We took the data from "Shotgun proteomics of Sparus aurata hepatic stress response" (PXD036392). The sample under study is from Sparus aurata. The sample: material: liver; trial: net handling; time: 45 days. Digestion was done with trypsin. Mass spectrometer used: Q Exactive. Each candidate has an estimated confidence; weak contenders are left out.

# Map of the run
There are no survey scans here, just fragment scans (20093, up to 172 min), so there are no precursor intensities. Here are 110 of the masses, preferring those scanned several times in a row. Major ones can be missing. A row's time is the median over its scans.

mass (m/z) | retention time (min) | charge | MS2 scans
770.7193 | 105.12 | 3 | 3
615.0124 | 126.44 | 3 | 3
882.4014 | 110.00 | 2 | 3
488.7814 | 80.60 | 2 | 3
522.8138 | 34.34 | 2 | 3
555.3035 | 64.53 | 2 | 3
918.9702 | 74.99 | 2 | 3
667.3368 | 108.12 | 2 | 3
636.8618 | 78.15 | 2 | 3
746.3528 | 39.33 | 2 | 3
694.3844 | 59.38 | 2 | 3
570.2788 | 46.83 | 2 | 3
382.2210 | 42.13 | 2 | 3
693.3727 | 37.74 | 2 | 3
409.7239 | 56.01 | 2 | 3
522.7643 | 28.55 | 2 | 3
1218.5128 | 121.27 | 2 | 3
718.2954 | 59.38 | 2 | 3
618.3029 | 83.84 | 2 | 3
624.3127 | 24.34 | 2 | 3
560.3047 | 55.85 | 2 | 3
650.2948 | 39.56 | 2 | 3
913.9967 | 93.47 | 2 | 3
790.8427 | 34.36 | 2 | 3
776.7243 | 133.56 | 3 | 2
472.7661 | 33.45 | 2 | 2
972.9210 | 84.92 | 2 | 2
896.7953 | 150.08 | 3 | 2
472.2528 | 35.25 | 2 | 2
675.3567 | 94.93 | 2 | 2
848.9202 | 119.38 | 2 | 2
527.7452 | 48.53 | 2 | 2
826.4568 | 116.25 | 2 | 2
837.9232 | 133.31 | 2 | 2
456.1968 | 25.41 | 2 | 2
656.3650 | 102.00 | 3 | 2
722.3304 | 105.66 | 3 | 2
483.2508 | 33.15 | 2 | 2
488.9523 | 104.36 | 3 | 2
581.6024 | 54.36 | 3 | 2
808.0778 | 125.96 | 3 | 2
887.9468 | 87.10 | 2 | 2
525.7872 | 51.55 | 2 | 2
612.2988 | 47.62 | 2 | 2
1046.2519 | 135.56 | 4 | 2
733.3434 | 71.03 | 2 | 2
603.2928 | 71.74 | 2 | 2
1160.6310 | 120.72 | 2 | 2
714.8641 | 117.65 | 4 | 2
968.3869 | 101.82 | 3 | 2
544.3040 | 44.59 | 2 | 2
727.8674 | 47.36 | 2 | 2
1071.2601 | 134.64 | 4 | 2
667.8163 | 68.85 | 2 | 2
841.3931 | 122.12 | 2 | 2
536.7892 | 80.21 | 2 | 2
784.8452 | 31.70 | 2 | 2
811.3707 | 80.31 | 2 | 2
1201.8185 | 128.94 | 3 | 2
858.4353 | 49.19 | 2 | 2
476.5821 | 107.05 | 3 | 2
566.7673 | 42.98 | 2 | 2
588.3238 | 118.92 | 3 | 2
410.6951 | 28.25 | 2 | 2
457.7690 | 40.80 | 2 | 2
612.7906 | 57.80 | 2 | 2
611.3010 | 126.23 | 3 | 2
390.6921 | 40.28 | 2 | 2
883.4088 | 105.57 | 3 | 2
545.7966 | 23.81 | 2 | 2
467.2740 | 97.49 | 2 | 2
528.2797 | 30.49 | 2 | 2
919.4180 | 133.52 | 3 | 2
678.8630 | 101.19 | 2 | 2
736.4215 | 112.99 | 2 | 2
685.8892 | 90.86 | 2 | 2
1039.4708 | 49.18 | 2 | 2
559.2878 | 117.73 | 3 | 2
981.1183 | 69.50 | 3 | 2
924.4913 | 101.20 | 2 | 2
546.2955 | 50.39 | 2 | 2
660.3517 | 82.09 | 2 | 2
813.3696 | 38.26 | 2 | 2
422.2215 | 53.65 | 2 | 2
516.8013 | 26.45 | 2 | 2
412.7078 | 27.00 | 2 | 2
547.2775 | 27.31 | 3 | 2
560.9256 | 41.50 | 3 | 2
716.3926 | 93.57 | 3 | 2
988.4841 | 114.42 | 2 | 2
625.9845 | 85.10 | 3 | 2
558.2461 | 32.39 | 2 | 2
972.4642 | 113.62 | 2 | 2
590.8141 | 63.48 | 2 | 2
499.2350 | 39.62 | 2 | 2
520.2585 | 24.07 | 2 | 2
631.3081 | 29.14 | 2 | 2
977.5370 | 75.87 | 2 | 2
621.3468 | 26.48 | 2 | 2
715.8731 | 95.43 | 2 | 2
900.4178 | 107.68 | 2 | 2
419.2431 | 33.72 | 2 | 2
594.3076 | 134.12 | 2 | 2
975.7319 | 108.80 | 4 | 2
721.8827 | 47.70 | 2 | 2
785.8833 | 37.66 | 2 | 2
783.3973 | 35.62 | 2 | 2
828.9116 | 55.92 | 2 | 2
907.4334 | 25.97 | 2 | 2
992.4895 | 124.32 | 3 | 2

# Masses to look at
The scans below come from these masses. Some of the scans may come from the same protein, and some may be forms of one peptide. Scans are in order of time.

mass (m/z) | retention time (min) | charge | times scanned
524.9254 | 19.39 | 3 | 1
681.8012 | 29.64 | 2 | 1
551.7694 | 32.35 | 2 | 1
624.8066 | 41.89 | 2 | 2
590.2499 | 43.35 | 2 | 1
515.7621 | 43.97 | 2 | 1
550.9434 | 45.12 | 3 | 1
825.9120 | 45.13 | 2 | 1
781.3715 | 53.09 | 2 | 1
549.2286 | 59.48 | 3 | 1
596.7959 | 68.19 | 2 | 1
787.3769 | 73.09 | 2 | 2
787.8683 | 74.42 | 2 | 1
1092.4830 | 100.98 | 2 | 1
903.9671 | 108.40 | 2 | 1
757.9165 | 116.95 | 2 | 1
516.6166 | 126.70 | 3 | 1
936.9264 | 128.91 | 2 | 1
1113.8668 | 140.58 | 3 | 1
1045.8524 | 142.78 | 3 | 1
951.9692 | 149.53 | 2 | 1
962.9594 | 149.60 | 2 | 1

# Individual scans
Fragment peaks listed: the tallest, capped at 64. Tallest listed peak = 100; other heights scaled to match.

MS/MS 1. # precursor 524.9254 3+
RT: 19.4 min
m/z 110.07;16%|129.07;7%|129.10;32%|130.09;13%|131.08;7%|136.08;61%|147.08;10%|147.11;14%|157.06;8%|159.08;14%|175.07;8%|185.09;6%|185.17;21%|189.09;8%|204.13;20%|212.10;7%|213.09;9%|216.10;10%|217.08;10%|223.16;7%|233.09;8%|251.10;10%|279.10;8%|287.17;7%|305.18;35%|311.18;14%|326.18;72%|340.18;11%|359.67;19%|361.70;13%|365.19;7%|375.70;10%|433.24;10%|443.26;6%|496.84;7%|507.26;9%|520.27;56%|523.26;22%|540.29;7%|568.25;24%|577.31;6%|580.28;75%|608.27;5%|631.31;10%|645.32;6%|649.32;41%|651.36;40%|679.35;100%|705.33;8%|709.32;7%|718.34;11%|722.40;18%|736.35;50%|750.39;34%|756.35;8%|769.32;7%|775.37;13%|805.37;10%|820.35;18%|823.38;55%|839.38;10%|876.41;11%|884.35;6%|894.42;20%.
Assignments: 129.10 [y1-H2O] | 130.09 [y1-NH3] | 131.08 [internal-AS-CO] | 147.08 [internal-SS-CO] | 147.11 [y1] | 157.06 [internal-SS-H2O] | 159.08 [internal-AS] | 175.07 [internal-SS] | 185.09 [internal-PD-CO] | 189.09 [internal-SE-CO] | 204.13 [y2] | 213.09 [internal-PD] | 216.10 [internal-SQ] | 217.08 [internal-SE] | 287.17 [y3-H2O] | 305.18 [y3] | 311.18 [b3] | 340.18 [b7^2] | 359.67 [y7-H2O^2] | 375.70 [b8^2] | 433.24 [y4] | 520.27 [y5] | 523.26 [b5] | 580.28 [b6] | 631.31 [y6-H2O] | 649.32 [y6] | 651.36 [a7] | 679.35 [b7] | 705.33 [b15-NH3^2] | 718.34 [y7-H2O] | 722.40 [a8] | 736.35 [y7] | 750.39 [b8] | 805.37 [y8-H2O] | 823.38 [y8] | 876.41 [y9-H2O] | 894.42 [y9]
Candidate: GPRPDGVASSESQTGK (prob. 99%)

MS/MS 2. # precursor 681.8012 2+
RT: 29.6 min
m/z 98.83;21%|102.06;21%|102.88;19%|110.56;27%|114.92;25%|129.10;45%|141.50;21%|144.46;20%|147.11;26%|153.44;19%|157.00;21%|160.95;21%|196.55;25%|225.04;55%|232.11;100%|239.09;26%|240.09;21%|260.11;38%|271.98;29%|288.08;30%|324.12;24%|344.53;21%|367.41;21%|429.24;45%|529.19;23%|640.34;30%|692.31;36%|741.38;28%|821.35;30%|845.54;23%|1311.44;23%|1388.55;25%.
Assignments: 129.10 [y1-H2O] | 147.11 [y1] | 232.11 [a2] | 260.11 [b2] | 429.24 [y4] | 640.34 [y6] | 741.38 [y7]
Candidate: C(+57.02)VAC(+57.02)MTPNPNAK (prob. 90%)

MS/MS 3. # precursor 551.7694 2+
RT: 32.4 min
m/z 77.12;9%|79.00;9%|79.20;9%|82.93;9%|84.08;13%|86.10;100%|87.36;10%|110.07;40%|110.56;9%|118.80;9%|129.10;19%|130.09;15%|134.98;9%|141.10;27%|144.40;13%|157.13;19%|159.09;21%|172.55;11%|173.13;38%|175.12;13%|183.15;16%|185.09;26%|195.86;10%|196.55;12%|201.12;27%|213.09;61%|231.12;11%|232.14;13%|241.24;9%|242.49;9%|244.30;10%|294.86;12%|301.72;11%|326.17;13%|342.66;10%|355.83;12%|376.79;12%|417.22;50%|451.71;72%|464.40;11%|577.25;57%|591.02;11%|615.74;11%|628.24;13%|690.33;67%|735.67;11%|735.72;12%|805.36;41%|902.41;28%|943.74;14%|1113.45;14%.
Assignments: 86.10 [imm(L/I)] | 173.13 [a2] | 175.12 [y1] | 185.09 [internal-SP] | 201.12 [b2] | 213.09 [internal-PD] | 232.14 [y2] | 326.17 [internal-PDL] | 417.22 [y4] | 451.71 [y8^2] | 577.25 [y5] | 690.33 [y6] | 805.36 [y7] | 902.41 [y8]
Candidate: ISPDLC(+57.02)GQGR (prob. 99%)

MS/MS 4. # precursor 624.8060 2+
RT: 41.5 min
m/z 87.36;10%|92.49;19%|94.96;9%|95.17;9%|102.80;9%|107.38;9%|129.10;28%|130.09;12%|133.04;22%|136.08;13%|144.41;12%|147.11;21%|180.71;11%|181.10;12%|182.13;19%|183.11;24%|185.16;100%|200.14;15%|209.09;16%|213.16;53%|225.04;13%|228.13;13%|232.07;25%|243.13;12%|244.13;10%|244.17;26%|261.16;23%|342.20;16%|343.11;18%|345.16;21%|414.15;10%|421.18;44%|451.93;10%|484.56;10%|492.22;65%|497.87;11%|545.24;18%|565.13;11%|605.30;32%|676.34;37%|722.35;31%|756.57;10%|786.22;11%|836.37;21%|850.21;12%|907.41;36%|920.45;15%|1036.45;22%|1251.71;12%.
Assignments: 129.10 [y1-H2O] | 130.09 [y1-NH3] | 133.04 [imm(C(cam))] | 147.11 [y1] | 185.16 [a2] | 213.16 [b2] | 232.07 [internal-AC(+57.02)] | 243.13 [internal-LE] | 244.13 [y2-NH3] | 261.16 [y2] | 342.20 [b3] | 345.16 [internal-C(+57.02)AI] | 421.18 [y3] | 492.22 [y4] | 605.30 [y5] | 676.34 [y6] | 836.37 [y7] | 907.41 [y8] | 1036.45 [y9]
Candidate: VLEAC(+57.02)AIAC(+57.02)NK (prob. 99%)

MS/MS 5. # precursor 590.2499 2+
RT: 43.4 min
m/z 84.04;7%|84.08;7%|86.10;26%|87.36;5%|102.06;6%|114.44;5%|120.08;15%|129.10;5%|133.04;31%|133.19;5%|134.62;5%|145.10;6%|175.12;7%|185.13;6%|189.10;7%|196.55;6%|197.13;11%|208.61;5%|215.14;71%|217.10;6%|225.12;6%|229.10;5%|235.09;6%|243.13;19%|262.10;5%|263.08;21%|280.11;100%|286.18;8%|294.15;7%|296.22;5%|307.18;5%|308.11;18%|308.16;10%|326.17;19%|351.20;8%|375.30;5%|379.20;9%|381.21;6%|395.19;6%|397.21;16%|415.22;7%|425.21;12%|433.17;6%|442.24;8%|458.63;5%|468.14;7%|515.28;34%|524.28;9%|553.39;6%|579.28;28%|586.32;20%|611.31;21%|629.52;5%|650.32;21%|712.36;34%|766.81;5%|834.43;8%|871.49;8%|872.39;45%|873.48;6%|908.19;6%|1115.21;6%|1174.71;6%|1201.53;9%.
Assignments: 120.08 [imm(F)] | 133.04 [a1] | 175.12 [y1] | 280.11 [a2] | 308.11 [b2] | 425.21 [y3] | 468.14 [b3] | 524.28 [y4] | 611.31 [y5] | 712.36 [y6] | 872.39 [y7]
Candidate: C(+57.02)FC(+57.02)TSVYSR (prob. 99%)
Probable second peptide in the scan: EITALAPSTM(+15.99)K (2+, m/z 589.31): 243.13 [b2] | 294.15 [y2] | 395.19 [y3] | 415.22 [b4] | 579.28 [y5] | 650.32 [y6]

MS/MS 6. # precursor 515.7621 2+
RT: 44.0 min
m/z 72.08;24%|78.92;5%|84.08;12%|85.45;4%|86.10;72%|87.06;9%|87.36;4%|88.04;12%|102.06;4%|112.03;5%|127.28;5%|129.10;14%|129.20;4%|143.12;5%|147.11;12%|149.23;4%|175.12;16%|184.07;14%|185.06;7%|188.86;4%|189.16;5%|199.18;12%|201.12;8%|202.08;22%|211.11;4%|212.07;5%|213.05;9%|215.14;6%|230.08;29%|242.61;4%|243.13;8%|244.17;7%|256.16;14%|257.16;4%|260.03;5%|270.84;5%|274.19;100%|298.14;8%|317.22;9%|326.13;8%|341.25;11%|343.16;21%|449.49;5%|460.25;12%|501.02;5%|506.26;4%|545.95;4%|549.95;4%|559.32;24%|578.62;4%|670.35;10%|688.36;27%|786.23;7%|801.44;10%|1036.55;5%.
Assignments: 72.08 [imm(V)] | 86.10 [imm(L/I)] | 87.06 [a1] | 88.04 [imm(D)] | 102.06 [imm(E)] | 175.12 [y1] | 202.08 [a2] | 212.07 [b2-H2O] | 213.05 [b2-NH3] | 215.14 [internal-LE-CO] | 230.08 [b2] | 243.13 [internal-LE] | 257.16 [y2-NH3] | 274.19 [y2] | 326.13 [b3-NH3] | 343.16 [b3] | 460.25 [y4] | 559.32 [y5] | 670.35 [y6-H2O] | 688.36 [y6] | 801.44 [y7]
Candidate: NDLEVADVR (prob. 95%)

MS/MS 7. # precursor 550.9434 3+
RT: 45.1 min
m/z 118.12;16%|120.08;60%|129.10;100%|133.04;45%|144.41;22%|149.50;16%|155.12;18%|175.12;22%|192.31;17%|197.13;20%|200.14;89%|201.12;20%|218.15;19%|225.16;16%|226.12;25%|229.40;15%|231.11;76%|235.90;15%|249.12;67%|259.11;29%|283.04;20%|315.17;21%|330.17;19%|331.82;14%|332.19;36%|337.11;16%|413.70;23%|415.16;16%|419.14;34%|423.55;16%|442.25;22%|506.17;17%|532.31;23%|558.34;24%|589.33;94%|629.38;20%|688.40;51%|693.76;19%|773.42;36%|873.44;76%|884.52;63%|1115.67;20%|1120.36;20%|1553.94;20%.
Assignments: 120.08 [imm(F)] | 129.10 [y1-H2O] | 133.04 [imm(C(cam))] | 200.14 [y2-H2O] | 201.12 [y2-NH3] | 218.15 [y2] | 249.12 [a2] | 259.11 [b2-H2O] | 315.17 [y3-NH3] | 332.19 [y3] | 419.14 [b3-H2O] | 506.17 [b4-H2O] | 532.31 [y5] | 589.33 [y6] | 688.40 [y7] | 884.52 [y9]
Candidate: EFC(+57.02)SDKPVVGSLNAK (prob. 90%)

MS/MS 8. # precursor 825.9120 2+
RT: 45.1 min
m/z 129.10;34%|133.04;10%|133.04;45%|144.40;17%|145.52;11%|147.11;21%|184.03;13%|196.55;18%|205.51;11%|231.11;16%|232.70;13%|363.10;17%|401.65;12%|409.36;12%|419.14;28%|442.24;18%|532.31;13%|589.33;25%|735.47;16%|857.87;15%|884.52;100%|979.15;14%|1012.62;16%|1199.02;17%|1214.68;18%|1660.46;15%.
Same neutral mass as scan 7, at another charge and at about the same time. The peaks in common include that scan's y5, y6 and y9.
Assignments: 129.10 [y1-H2O] | 133.04 [imm(C(cam))] | 147.11 [y1] | 363.10 [internal-C(+57.02)SD] | 419.14 [b3-H2O] | 532.31 [y5] | 589.33 [y6] | 884.52 [y9] | 1012.62 [y10] | 1214.68 [y12]
Candidate: EFC(+57.02)SDKPVVGSLNAK (prob. 90%)

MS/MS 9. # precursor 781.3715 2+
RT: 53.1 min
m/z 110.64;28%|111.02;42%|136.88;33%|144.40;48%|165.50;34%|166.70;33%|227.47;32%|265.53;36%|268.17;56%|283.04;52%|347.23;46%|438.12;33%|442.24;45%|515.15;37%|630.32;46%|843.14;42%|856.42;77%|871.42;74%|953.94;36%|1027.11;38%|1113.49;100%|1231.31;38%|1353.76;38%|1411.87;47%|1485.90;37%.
Assignments: 268.17 [b3-H2O] | 630.32 [y5] | 856.42 [y7] | 1113.49 [y9]
Candidate: ATLYPC(+57.02)PETPQER (prob. 90%)

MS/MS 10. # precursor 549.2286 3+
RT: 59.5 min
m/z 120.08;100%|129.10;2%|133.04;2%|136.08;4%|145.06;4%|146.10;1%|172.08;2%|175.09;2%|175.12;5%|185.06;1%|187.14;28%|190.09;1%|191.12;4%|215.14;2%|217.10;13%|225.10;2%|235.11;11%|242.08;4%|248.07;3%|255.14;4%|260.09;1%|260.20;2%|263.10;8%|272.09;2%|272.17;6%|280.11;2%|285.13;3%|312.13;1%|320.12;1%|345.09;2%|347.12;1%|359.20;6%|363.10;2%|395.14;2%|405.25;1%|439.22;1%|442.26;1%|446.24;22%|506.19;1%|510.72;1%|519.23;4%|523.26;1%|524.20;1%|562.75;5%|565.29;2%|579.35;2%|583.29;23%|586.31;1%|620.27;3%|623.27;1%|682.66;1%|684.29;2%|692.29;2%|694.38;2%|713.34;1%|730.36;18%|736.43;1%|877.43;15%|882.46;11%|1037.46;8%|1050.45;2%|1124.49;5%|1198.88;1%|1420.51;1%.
Assignments: 120.08 [imm(F)] | 133.04 [imm(C(cam))] | 145.06 [internal-GS] | 175.12 [y1] | 225.10 [internal-HS] | 235.11 [a2] | 242.08 [internal-DGS-H2O] | 248.07 [internal-SC(+57.02)] | 255.14 [y2-NH3] | 260.09 [internal-DGS] | 263.10 [b2] | 272.17 [y2] | 285.13 [internal-FH] | 312.13 [internal-HSS] | 320.12 [b3] | 345.09 [internal-DSC(+57.02)-H2O] | 347.12 [internal-GSDS] | 359.20 [y3] | 363.10 [internal-DSC(+57.02)] | 395.14 [internal-SC(+57.02)F] | 439.22 [y7^2] | 446.24 [y4] | 510.72 [y8-NH3^2] | 519.23 [y8^2] | 562.75 [y9^2] | 565.29 [y5-H2O] | 583.29 [y5] | 620.27 [y10^2] | 692.29 [y12^2] | 713.34 [y6-NH3] | 730.36 [y6] | 877.43 [y7] | 1037.46 [y8] | 1124.49 [y9]
Candidate: FDGSDSC(+57.02)FFHSSPR (prob. 99%)

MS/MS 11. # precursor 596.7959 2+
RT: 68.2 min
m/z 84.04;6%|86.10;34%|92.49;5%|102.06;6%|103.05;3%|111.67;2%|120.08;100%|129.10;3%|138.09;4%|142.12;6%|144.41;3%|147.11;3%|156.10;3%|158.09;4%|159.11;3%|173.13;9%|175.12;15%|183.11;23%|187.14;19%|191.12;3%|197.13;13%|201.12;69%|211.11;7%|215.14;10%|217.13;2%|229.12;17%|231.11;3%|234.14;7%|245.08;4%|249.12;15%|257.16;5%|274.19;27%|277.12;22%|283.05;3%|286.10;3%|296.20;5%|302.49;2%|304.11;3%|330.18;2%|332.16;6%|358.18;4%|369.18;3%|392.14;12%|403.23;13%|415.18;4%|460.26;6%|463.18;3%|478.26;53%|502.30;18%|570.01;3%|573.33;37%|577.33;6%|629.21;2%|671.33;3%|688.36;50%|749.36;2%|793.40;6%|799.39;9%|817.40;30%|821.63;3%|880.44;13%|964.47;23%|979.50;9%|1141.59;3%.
Assignments: 84.04 [imm(E-H2O)] | 102.06 [a1] | 120.08 [imm(F)] | 158.09 [y1-NH3] | 175.12 [y1] | 201.12 [a2] | 211.11 [b2-H2O] | 229.12 [b2] | 245.08 [internal-ED] | 249.12 [internal-FE-CO] | 257.16 [y2-NH3] | 274.19 [y2] | 277.12 [internal-FE] | 358.18 [b3-H2O] | 392.14 [internal-FED] | 403.23 [y3] | 415.18 [internal-EDAV] | 463.18 [internal-FEDA] | 502.30 [y4] | 573.33 [y5] | 688.36 [y6] | 799.39 [y7-H2O] | 817.40 [y7] | 964.47 [y8]
Candidate: EVFEDAVEVR (prob. 99%)

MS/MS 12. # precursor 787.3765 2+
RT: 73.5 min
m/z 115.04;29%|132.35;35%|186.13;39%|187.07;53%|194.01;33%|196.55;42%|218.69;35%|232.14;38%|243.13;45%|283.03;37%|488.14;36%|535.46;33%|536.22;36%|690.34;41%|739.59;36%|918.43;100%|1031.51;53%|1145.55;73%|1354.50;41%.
Assignments: 187.07 [b2] | 232.14 [y2] | 243.13 [internal-LE] | 690.34 [y6] | 918.43 [y8] | 1031.51 [y9] | 1145.55 [y10]
Candidate: DALENLNNTDIEGR (prob. 90%)

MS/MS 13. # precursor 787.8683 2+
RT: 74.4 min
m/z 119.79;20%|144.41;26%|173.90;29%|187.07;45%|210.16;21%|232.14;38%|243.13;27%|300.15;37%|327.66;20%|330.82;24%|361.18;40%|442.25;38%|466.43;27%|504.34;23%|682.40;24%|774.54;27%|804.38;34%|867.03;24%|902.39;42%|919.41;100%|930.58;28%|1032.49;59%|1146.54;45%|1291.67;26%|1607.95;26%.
Against scan 12, the neutral mass is about 0.98 Da heavier. The peaks in common include scan 12's b2 and y2. Moved by the same mass: scan 12's y8 to 919.41, y9 to 1032.49, y10 to 1146.54.
Assignments: 187.07 [b2] | 232.14 [y2] | 243.13 [internal-LE] | 300.15 [b3] | 361.18 [y3] | 804.38 [y7] | 902.39 [y8-NH3] | 919.41 [y8] | 1032.49 [y9] | 1146.54 [y10]
Candidate: DALENLN(+0.98)NTDIEGR (prob. 95%)

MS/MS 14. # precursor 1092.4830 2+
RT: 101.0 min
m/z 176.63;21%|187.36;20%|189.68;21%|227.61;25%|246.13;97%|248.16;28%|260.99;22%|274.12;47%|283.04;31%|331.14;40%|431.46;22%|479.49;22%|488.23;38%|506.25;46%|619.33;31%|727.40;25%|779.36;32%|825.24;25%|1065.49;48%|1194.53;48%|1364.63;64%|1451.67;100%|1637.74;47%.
Assignments: 246.13 [a2] | 248.16 [y2] | 274.12 [b2] | 331.14 [b3] | 488.23 [y4-H2O] | 506.25 [y4] | 619.33 [y5] | 779.36 [y6] | 1065.49 [y9] | 1194.53 [y10] | 1364.63 [y12] | 1451.67 [y13] | 1637.74 [y14]
Candidate: C(+57.02)LGSEWSGLESAQC(+57.02)IEETK (prob. 99%)

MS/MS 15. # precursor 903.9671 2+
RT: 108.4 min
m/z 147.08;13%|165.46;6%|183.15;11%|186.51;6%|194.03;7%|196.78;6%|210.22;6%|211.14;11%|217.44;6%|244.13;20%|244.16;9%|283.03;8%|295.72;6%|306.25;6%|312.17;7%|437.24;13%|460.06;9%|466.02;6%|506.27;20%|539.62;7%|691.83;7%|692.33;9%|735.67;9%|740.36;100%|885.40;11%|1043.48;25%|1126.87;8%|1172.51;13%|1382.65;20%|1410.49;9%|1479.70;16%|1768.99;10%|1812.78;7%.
Assignments: 183.15 [internal-LP-CO] | 211.14 [internal-LP] | 437.24 [internal-PPLE] | 506.27 [y4] | 691.83 [y12^2] | 692.33 [y12^2 M+1] | 740.36 [y13^2] | 885.40 [y7] | 1043.48 [y9] | 1172.51 [y10] | 1382.65 [y12] | 1479.70 [y13]
Candidate: LTLPPLEGTSYEPAYR (prob. 90%)

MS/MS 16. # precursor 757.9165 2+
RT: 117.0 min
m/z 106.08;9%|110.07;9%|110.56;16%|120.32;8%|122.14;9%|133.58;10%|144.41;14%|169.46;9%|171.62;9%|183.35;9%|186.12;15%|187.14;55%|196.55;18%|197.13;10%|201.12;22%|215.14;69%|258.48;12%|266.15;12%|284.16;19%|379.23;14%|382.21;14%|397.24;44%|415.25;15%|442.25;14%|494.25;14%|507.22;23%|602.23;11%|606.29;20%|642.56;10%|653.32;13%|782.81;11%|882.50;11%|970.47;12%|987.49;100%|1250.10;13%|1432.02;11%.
Assignments: 186.12 [y2-H2O] | 187.14 [a2] | 197.13 [b2-H2O] | 201.12 [internal-LS] | 215.14 [b2] | 382.21 [internal-PGVQ] | 397.24 [b4-H2O] | 415.25 [b4] | 494.25 [y10^2] | 507.22 [y5] | 606.29 [y6] | 970.47 [y10-NH3] | 987.49 [y10]
Candidate: TLLSLPGVQVGDMGK (prob. 90%)

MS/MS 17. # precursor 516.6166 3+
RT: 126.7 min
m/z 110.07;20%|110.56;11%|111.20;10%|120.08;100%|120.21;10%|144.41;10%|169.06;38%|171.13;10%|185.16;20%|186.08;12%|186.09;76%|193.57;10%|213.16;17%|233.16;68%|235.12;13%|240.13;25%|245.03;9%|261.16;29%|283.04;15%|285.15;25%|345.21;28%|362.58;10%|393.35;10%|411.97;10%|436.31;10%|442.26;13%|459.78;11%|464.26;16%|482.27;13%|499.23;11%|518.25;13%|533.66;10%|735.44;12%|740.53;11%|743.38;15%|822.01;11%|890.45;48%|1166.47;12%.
Assignments: 110.07 [imm(H)] | 120.08 [imm(F)] | 169.06 [b2-NH3] | 185.16 [internal-VL-CO] | 186.09 [b2] | 213.16 [internal-VL] | 233.16 [internal-LF-CO] | 235.12 [internal-HP] | 261.16 [internal-LF] | 285.15 [b3] | 345.21 [y3] | 464.26 [y4-H2O] | 482.27 [y4] | 743.38 [y6] | 890.45 [y7]
Candidate: ANVLFIFNFHPTK (prob. 99%)

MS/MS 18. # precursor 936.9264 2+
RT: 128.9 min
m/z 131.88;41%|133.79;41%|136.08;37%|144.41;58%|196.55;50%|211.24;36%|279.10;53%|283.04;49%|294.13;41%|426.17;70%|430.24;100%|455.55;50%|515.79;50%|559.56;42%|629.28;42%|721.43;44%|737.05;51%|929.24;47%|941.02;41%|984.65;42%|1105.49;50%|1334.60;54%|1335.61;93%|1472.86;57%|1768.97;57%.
Assignments: 136.08 [imm(Y)] | 279.10 [b2] | 426.17 [b3] | 430.24 [y3] | 1105.49 [y9] | 1334.60 [y11]
Candidate: YDFLTQEETMANPWK (prob. 90%)

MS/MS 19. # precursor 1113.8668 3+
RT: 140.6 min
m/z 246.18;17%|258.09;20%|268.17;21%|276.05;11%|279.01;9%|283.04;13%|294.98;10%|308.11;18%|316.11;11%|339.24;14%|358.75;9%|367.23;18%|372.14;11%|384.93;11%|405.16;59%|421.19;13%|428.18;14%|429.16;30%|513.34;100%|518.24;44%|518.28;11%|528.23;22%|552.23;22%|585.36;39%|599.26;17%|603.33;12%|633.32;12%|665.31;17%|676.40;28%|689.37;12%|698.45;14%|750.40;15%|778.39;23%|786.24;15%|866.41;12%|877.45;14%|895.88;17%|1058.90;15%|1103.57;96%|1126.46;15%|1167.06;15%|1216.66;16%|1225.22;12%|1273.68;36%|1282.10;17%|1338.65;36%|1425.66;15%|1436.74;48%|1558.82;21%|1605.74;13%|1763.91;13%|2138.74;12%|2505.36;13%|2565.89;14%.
Assignments: 246.18 [y2] | 258.09 [internal-PC(+57.02)] | 268.17 [internal-GLP] | 308.11 [internal-C(+57.02)F] | 316.11 [internal-EGE] | 367.23 [internal-PGLV] | 405.16 [b3] | 421.19 [internal-C(+57.02)FL] | 428.18 [internal-PSNE] | 513.34 [y5] | 518.24 [internal-PC(+57.02)FL] | 552.23 [b4] | 665.31 [b5] | 676.40 [y6] | 750.40 [a6] | 778.39 [b6] | 895.88 [b15^2] | 1103.57 [y10] | 1216.66 [y11] | 1273.68 [y12] | 1436.74 [y13]
Candidate: FPC(+57.02)FLLTEGEESNEHIYGLPSNEYPGLVK (prob. 90%)

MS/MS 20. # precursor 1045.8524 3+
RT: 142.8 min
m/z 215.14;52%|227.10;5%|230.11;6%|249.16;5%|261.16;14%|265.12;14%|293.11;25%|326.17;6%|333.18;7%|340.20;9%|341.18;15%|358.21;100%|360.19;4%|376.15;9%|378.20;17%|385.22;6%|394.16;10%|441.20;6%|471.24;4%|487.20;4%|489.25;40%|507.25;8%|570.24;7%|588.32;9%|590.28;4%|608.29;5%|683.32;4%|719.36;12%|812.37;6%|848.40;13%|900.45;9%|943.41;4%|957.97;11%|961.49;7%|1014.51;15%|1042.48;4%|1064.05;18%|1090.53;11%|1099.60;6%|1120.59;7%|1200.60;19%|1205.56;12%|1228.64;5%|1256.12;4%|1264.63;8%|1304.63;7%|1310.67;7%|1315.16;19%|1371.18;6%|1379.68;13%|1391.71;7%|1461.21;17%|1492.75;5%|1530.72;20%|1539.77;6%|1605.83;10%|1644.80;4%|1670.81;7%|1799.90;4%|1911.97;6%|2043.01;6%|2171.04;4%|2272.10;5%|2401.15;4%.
Assignments: 215.14 [b2] | 227.10 [internal-PE] | 230.11 [internal-TQ] | 261.16 [y2] | 265.12 [internal-YE-CO] | 293.11 [internal-YE] | 326.17 [internal-VPE] | 340.20 [y3-H2O] | 341.18 [y3-NH3] | 358.21 [y3] | 360.19 [b3-H2O] | 376.15 [internal-YET-H2O] | 378.20 [b3] | 385.22 [internal-DR(+14.02)V] | 394.16 [internal-YET] | 441.20 [internal-PEVD] | 471.24 [y4-H2O] | 487.20 [internal-DEIE] | 489.25 [y4] | 507.25 [b4] | 570.24 [internal-PEVDE] | 588.32 [y5] | 590.28 [b5-H2O] | 608.29 [b5] | 683.32 [internal-PEVDEI] | 719.36 [y6] | 848.40 [y7] | 900.45 [y15^2] | 957.97 [y16^2] | 961.49 [y8] | 1014.51 [y17^2] | 1064.05 [y18^2] | 1090.53 [y9] | 1120.59 [y19^2] | 1200.60 [y20^2] | 1205.56 [y10] | 1256.12 [y21-NH3^2] | 1264.63 [y21^2] | 1304.63 [y11] | 1315.16 [y22^2] | 1379.68 [y23^2] | 1461.21 [y24^2] | 1530.72 [y13] | 1605.83 [b13] | 1799.90 [y15]
Candidate: TLYETQC(+57.02)LVLDR(+14.02)VPEVDEIEMVMPNK (prob. 80%)

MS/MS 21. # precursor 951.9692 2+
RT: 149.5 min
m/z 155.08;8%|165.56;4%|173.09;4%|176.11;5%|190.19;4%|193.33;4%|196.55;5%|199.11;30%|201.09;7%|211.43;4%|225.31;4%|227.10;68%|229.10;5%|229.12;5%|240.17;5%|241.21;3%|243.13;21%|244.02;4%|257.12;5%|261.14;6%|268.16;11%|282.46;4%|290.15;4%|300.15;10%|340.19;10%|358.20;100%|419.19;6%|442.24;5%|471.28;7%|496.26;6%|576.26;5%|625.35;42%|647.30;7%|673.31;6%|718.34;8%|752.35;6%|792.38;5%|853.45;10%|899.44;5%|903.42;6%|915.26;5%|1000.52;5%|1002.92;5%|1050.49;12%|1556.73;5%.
Assignments: 155.08 [internal-PG] | 173.09 [a2] | 199.11 [internal-PE-CO] | 201.09 [b2] | 227.10 [internal-PE] | 229.10 [internal-PM] | 229.12 [internal-EV] | 243.13 [y2-H2O] | 257.12 [internal-AGQ] | 261.14 [y2] | 268.16 [internal-PGL] | 290.15 [internal-AFA] | 300.15 [b3] | 340.19 [y3-H2O] | 358.20 [y3] | 419.19 [internal-EAFA] | 471.28 [y4] | 496.26 [internal-PMPGL] | 625.35 [y6] | 647.30 [b6] | 718.34 [b7] | 853.45 [y8] | 903.42 [b9] | 1000.52 [y9] | 1050.49 [b10]
Candidate: AEVEAFAGQFPMPGLPEL (prob. 98%)

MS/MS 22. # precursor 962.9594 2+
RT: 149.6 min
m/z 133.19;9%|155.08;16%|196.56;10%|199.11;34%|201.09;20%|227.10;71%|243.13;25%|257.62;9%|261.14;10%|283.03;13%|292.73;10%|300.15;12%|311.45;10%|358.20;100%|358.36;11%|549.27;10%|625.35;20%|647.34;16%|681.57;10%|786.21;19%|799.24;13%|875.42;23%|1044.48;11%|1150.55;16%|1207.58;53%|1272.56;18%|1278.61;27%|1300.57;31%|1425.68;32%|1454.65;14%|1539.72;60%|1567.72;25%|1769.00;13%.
Assignments: no ion series assigned
Candidate: not identified

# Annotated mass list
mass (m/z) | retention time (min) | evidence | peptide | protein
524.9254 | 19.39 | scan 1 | GPRPDGVASSESQTGK | G3BP2
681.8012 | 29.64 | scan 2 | C(+57.02)VAC(+57.02)MTPNPNAK | RANBP2
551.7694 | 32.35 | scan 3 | ISPDLC(+57.02)GQGR | FBN1
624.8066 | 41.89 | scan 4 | VLEAC(+57.02)AIAC(+57.02)NK | SHMT1
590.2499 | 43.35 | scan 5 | C(+57.02)FC(+57.02)TSVYSR | uox
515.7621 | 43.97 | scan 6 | NDLEVADVR | ncl
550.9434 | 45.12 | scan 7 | EFC(+57.02)SDKPVVGSLNAK | ACOX3
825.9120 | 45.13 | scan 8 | EFC(+57.02)SDKPVVGSLNAK | ACOX3
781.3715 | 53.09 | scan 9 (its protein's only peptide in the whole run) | ATLYPC(+57.02)PETPQER | ATP6V0A1 (rests on one peptide)
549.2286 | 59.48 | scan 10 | FDGSDSC(+57.02)FFHSSPR | GBE1
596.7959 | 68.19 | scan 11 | EVFEDAVEVR | ncl
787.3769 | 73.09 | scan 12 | DALENLNNTDIEGR | ncl
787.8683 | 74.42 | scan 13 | DALENLN(+0.98)NTDIEGR | ncl
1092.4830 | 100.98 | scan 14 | C(+57.02)LGSEWSGLESAQC(+57.02)IEETK | Sushi domain-containing protein (A0A671VP38)
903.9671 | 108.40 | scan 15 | LTLPPLEGTSYEPAYR | Sushi domain-containing protein (A0A671VP38)
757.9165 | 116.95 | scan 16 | TLLSLPGVQVGDMGK | ACOX3
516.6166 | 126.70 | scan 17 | ANVLFIFNFHPTK | GBE1
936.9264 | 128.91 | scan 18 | YDFLTQEETMANPWK | ACOX3
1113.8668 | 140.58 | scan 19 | FPC(+57.02)FLLTEGEESNEHIYGLPSNEYPGLVK | PIPOX
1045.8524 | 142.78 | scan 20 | TLYETQC(+57.02)LVLDR(+14.02)VPEVDEIEMVMPNK (uncertain) | uox, if the peptide is right
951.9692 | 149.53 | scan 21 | AEVEAFAGQFPMPGLPEL | SHMT1
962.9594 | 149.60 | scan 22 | unassigned | -

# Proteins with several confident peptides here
- Scans 4 and 21: 2 peptides of Serine hydroxymethyltransferase (SHMT1, A0A671WIA5). These scans cover residues 377-387 and 468-485 of its 485 residues.
- Scans 6, 11, 12 and 13: 3 peptides of Nucleolin (ncl, A0A671Z3U5). These scans cover residues 295-303, 376-385 and 499-512 of its 694 residues.
- Scans 7, 8, 16 and 18: 3 peptides of Acyl-coenzyme A oxidase (ACOX3, A0A671WKM5). These scans cover residues 94-108, 242-256 and 692-706 of its 707 residues.
- Scans 10 and 17: 2 peptides of 1,4-alpha-glucan branching enzyme (GBE1, A0A671V463). These scans cover residues 288-301 and 604-616 of its 689 residues.
- Scans 14 and 15: 2 peptides of Sushi domain-containing protein (A0A671VP38). These scans cover residues 273-288 and 569-587 of its 1198 residues.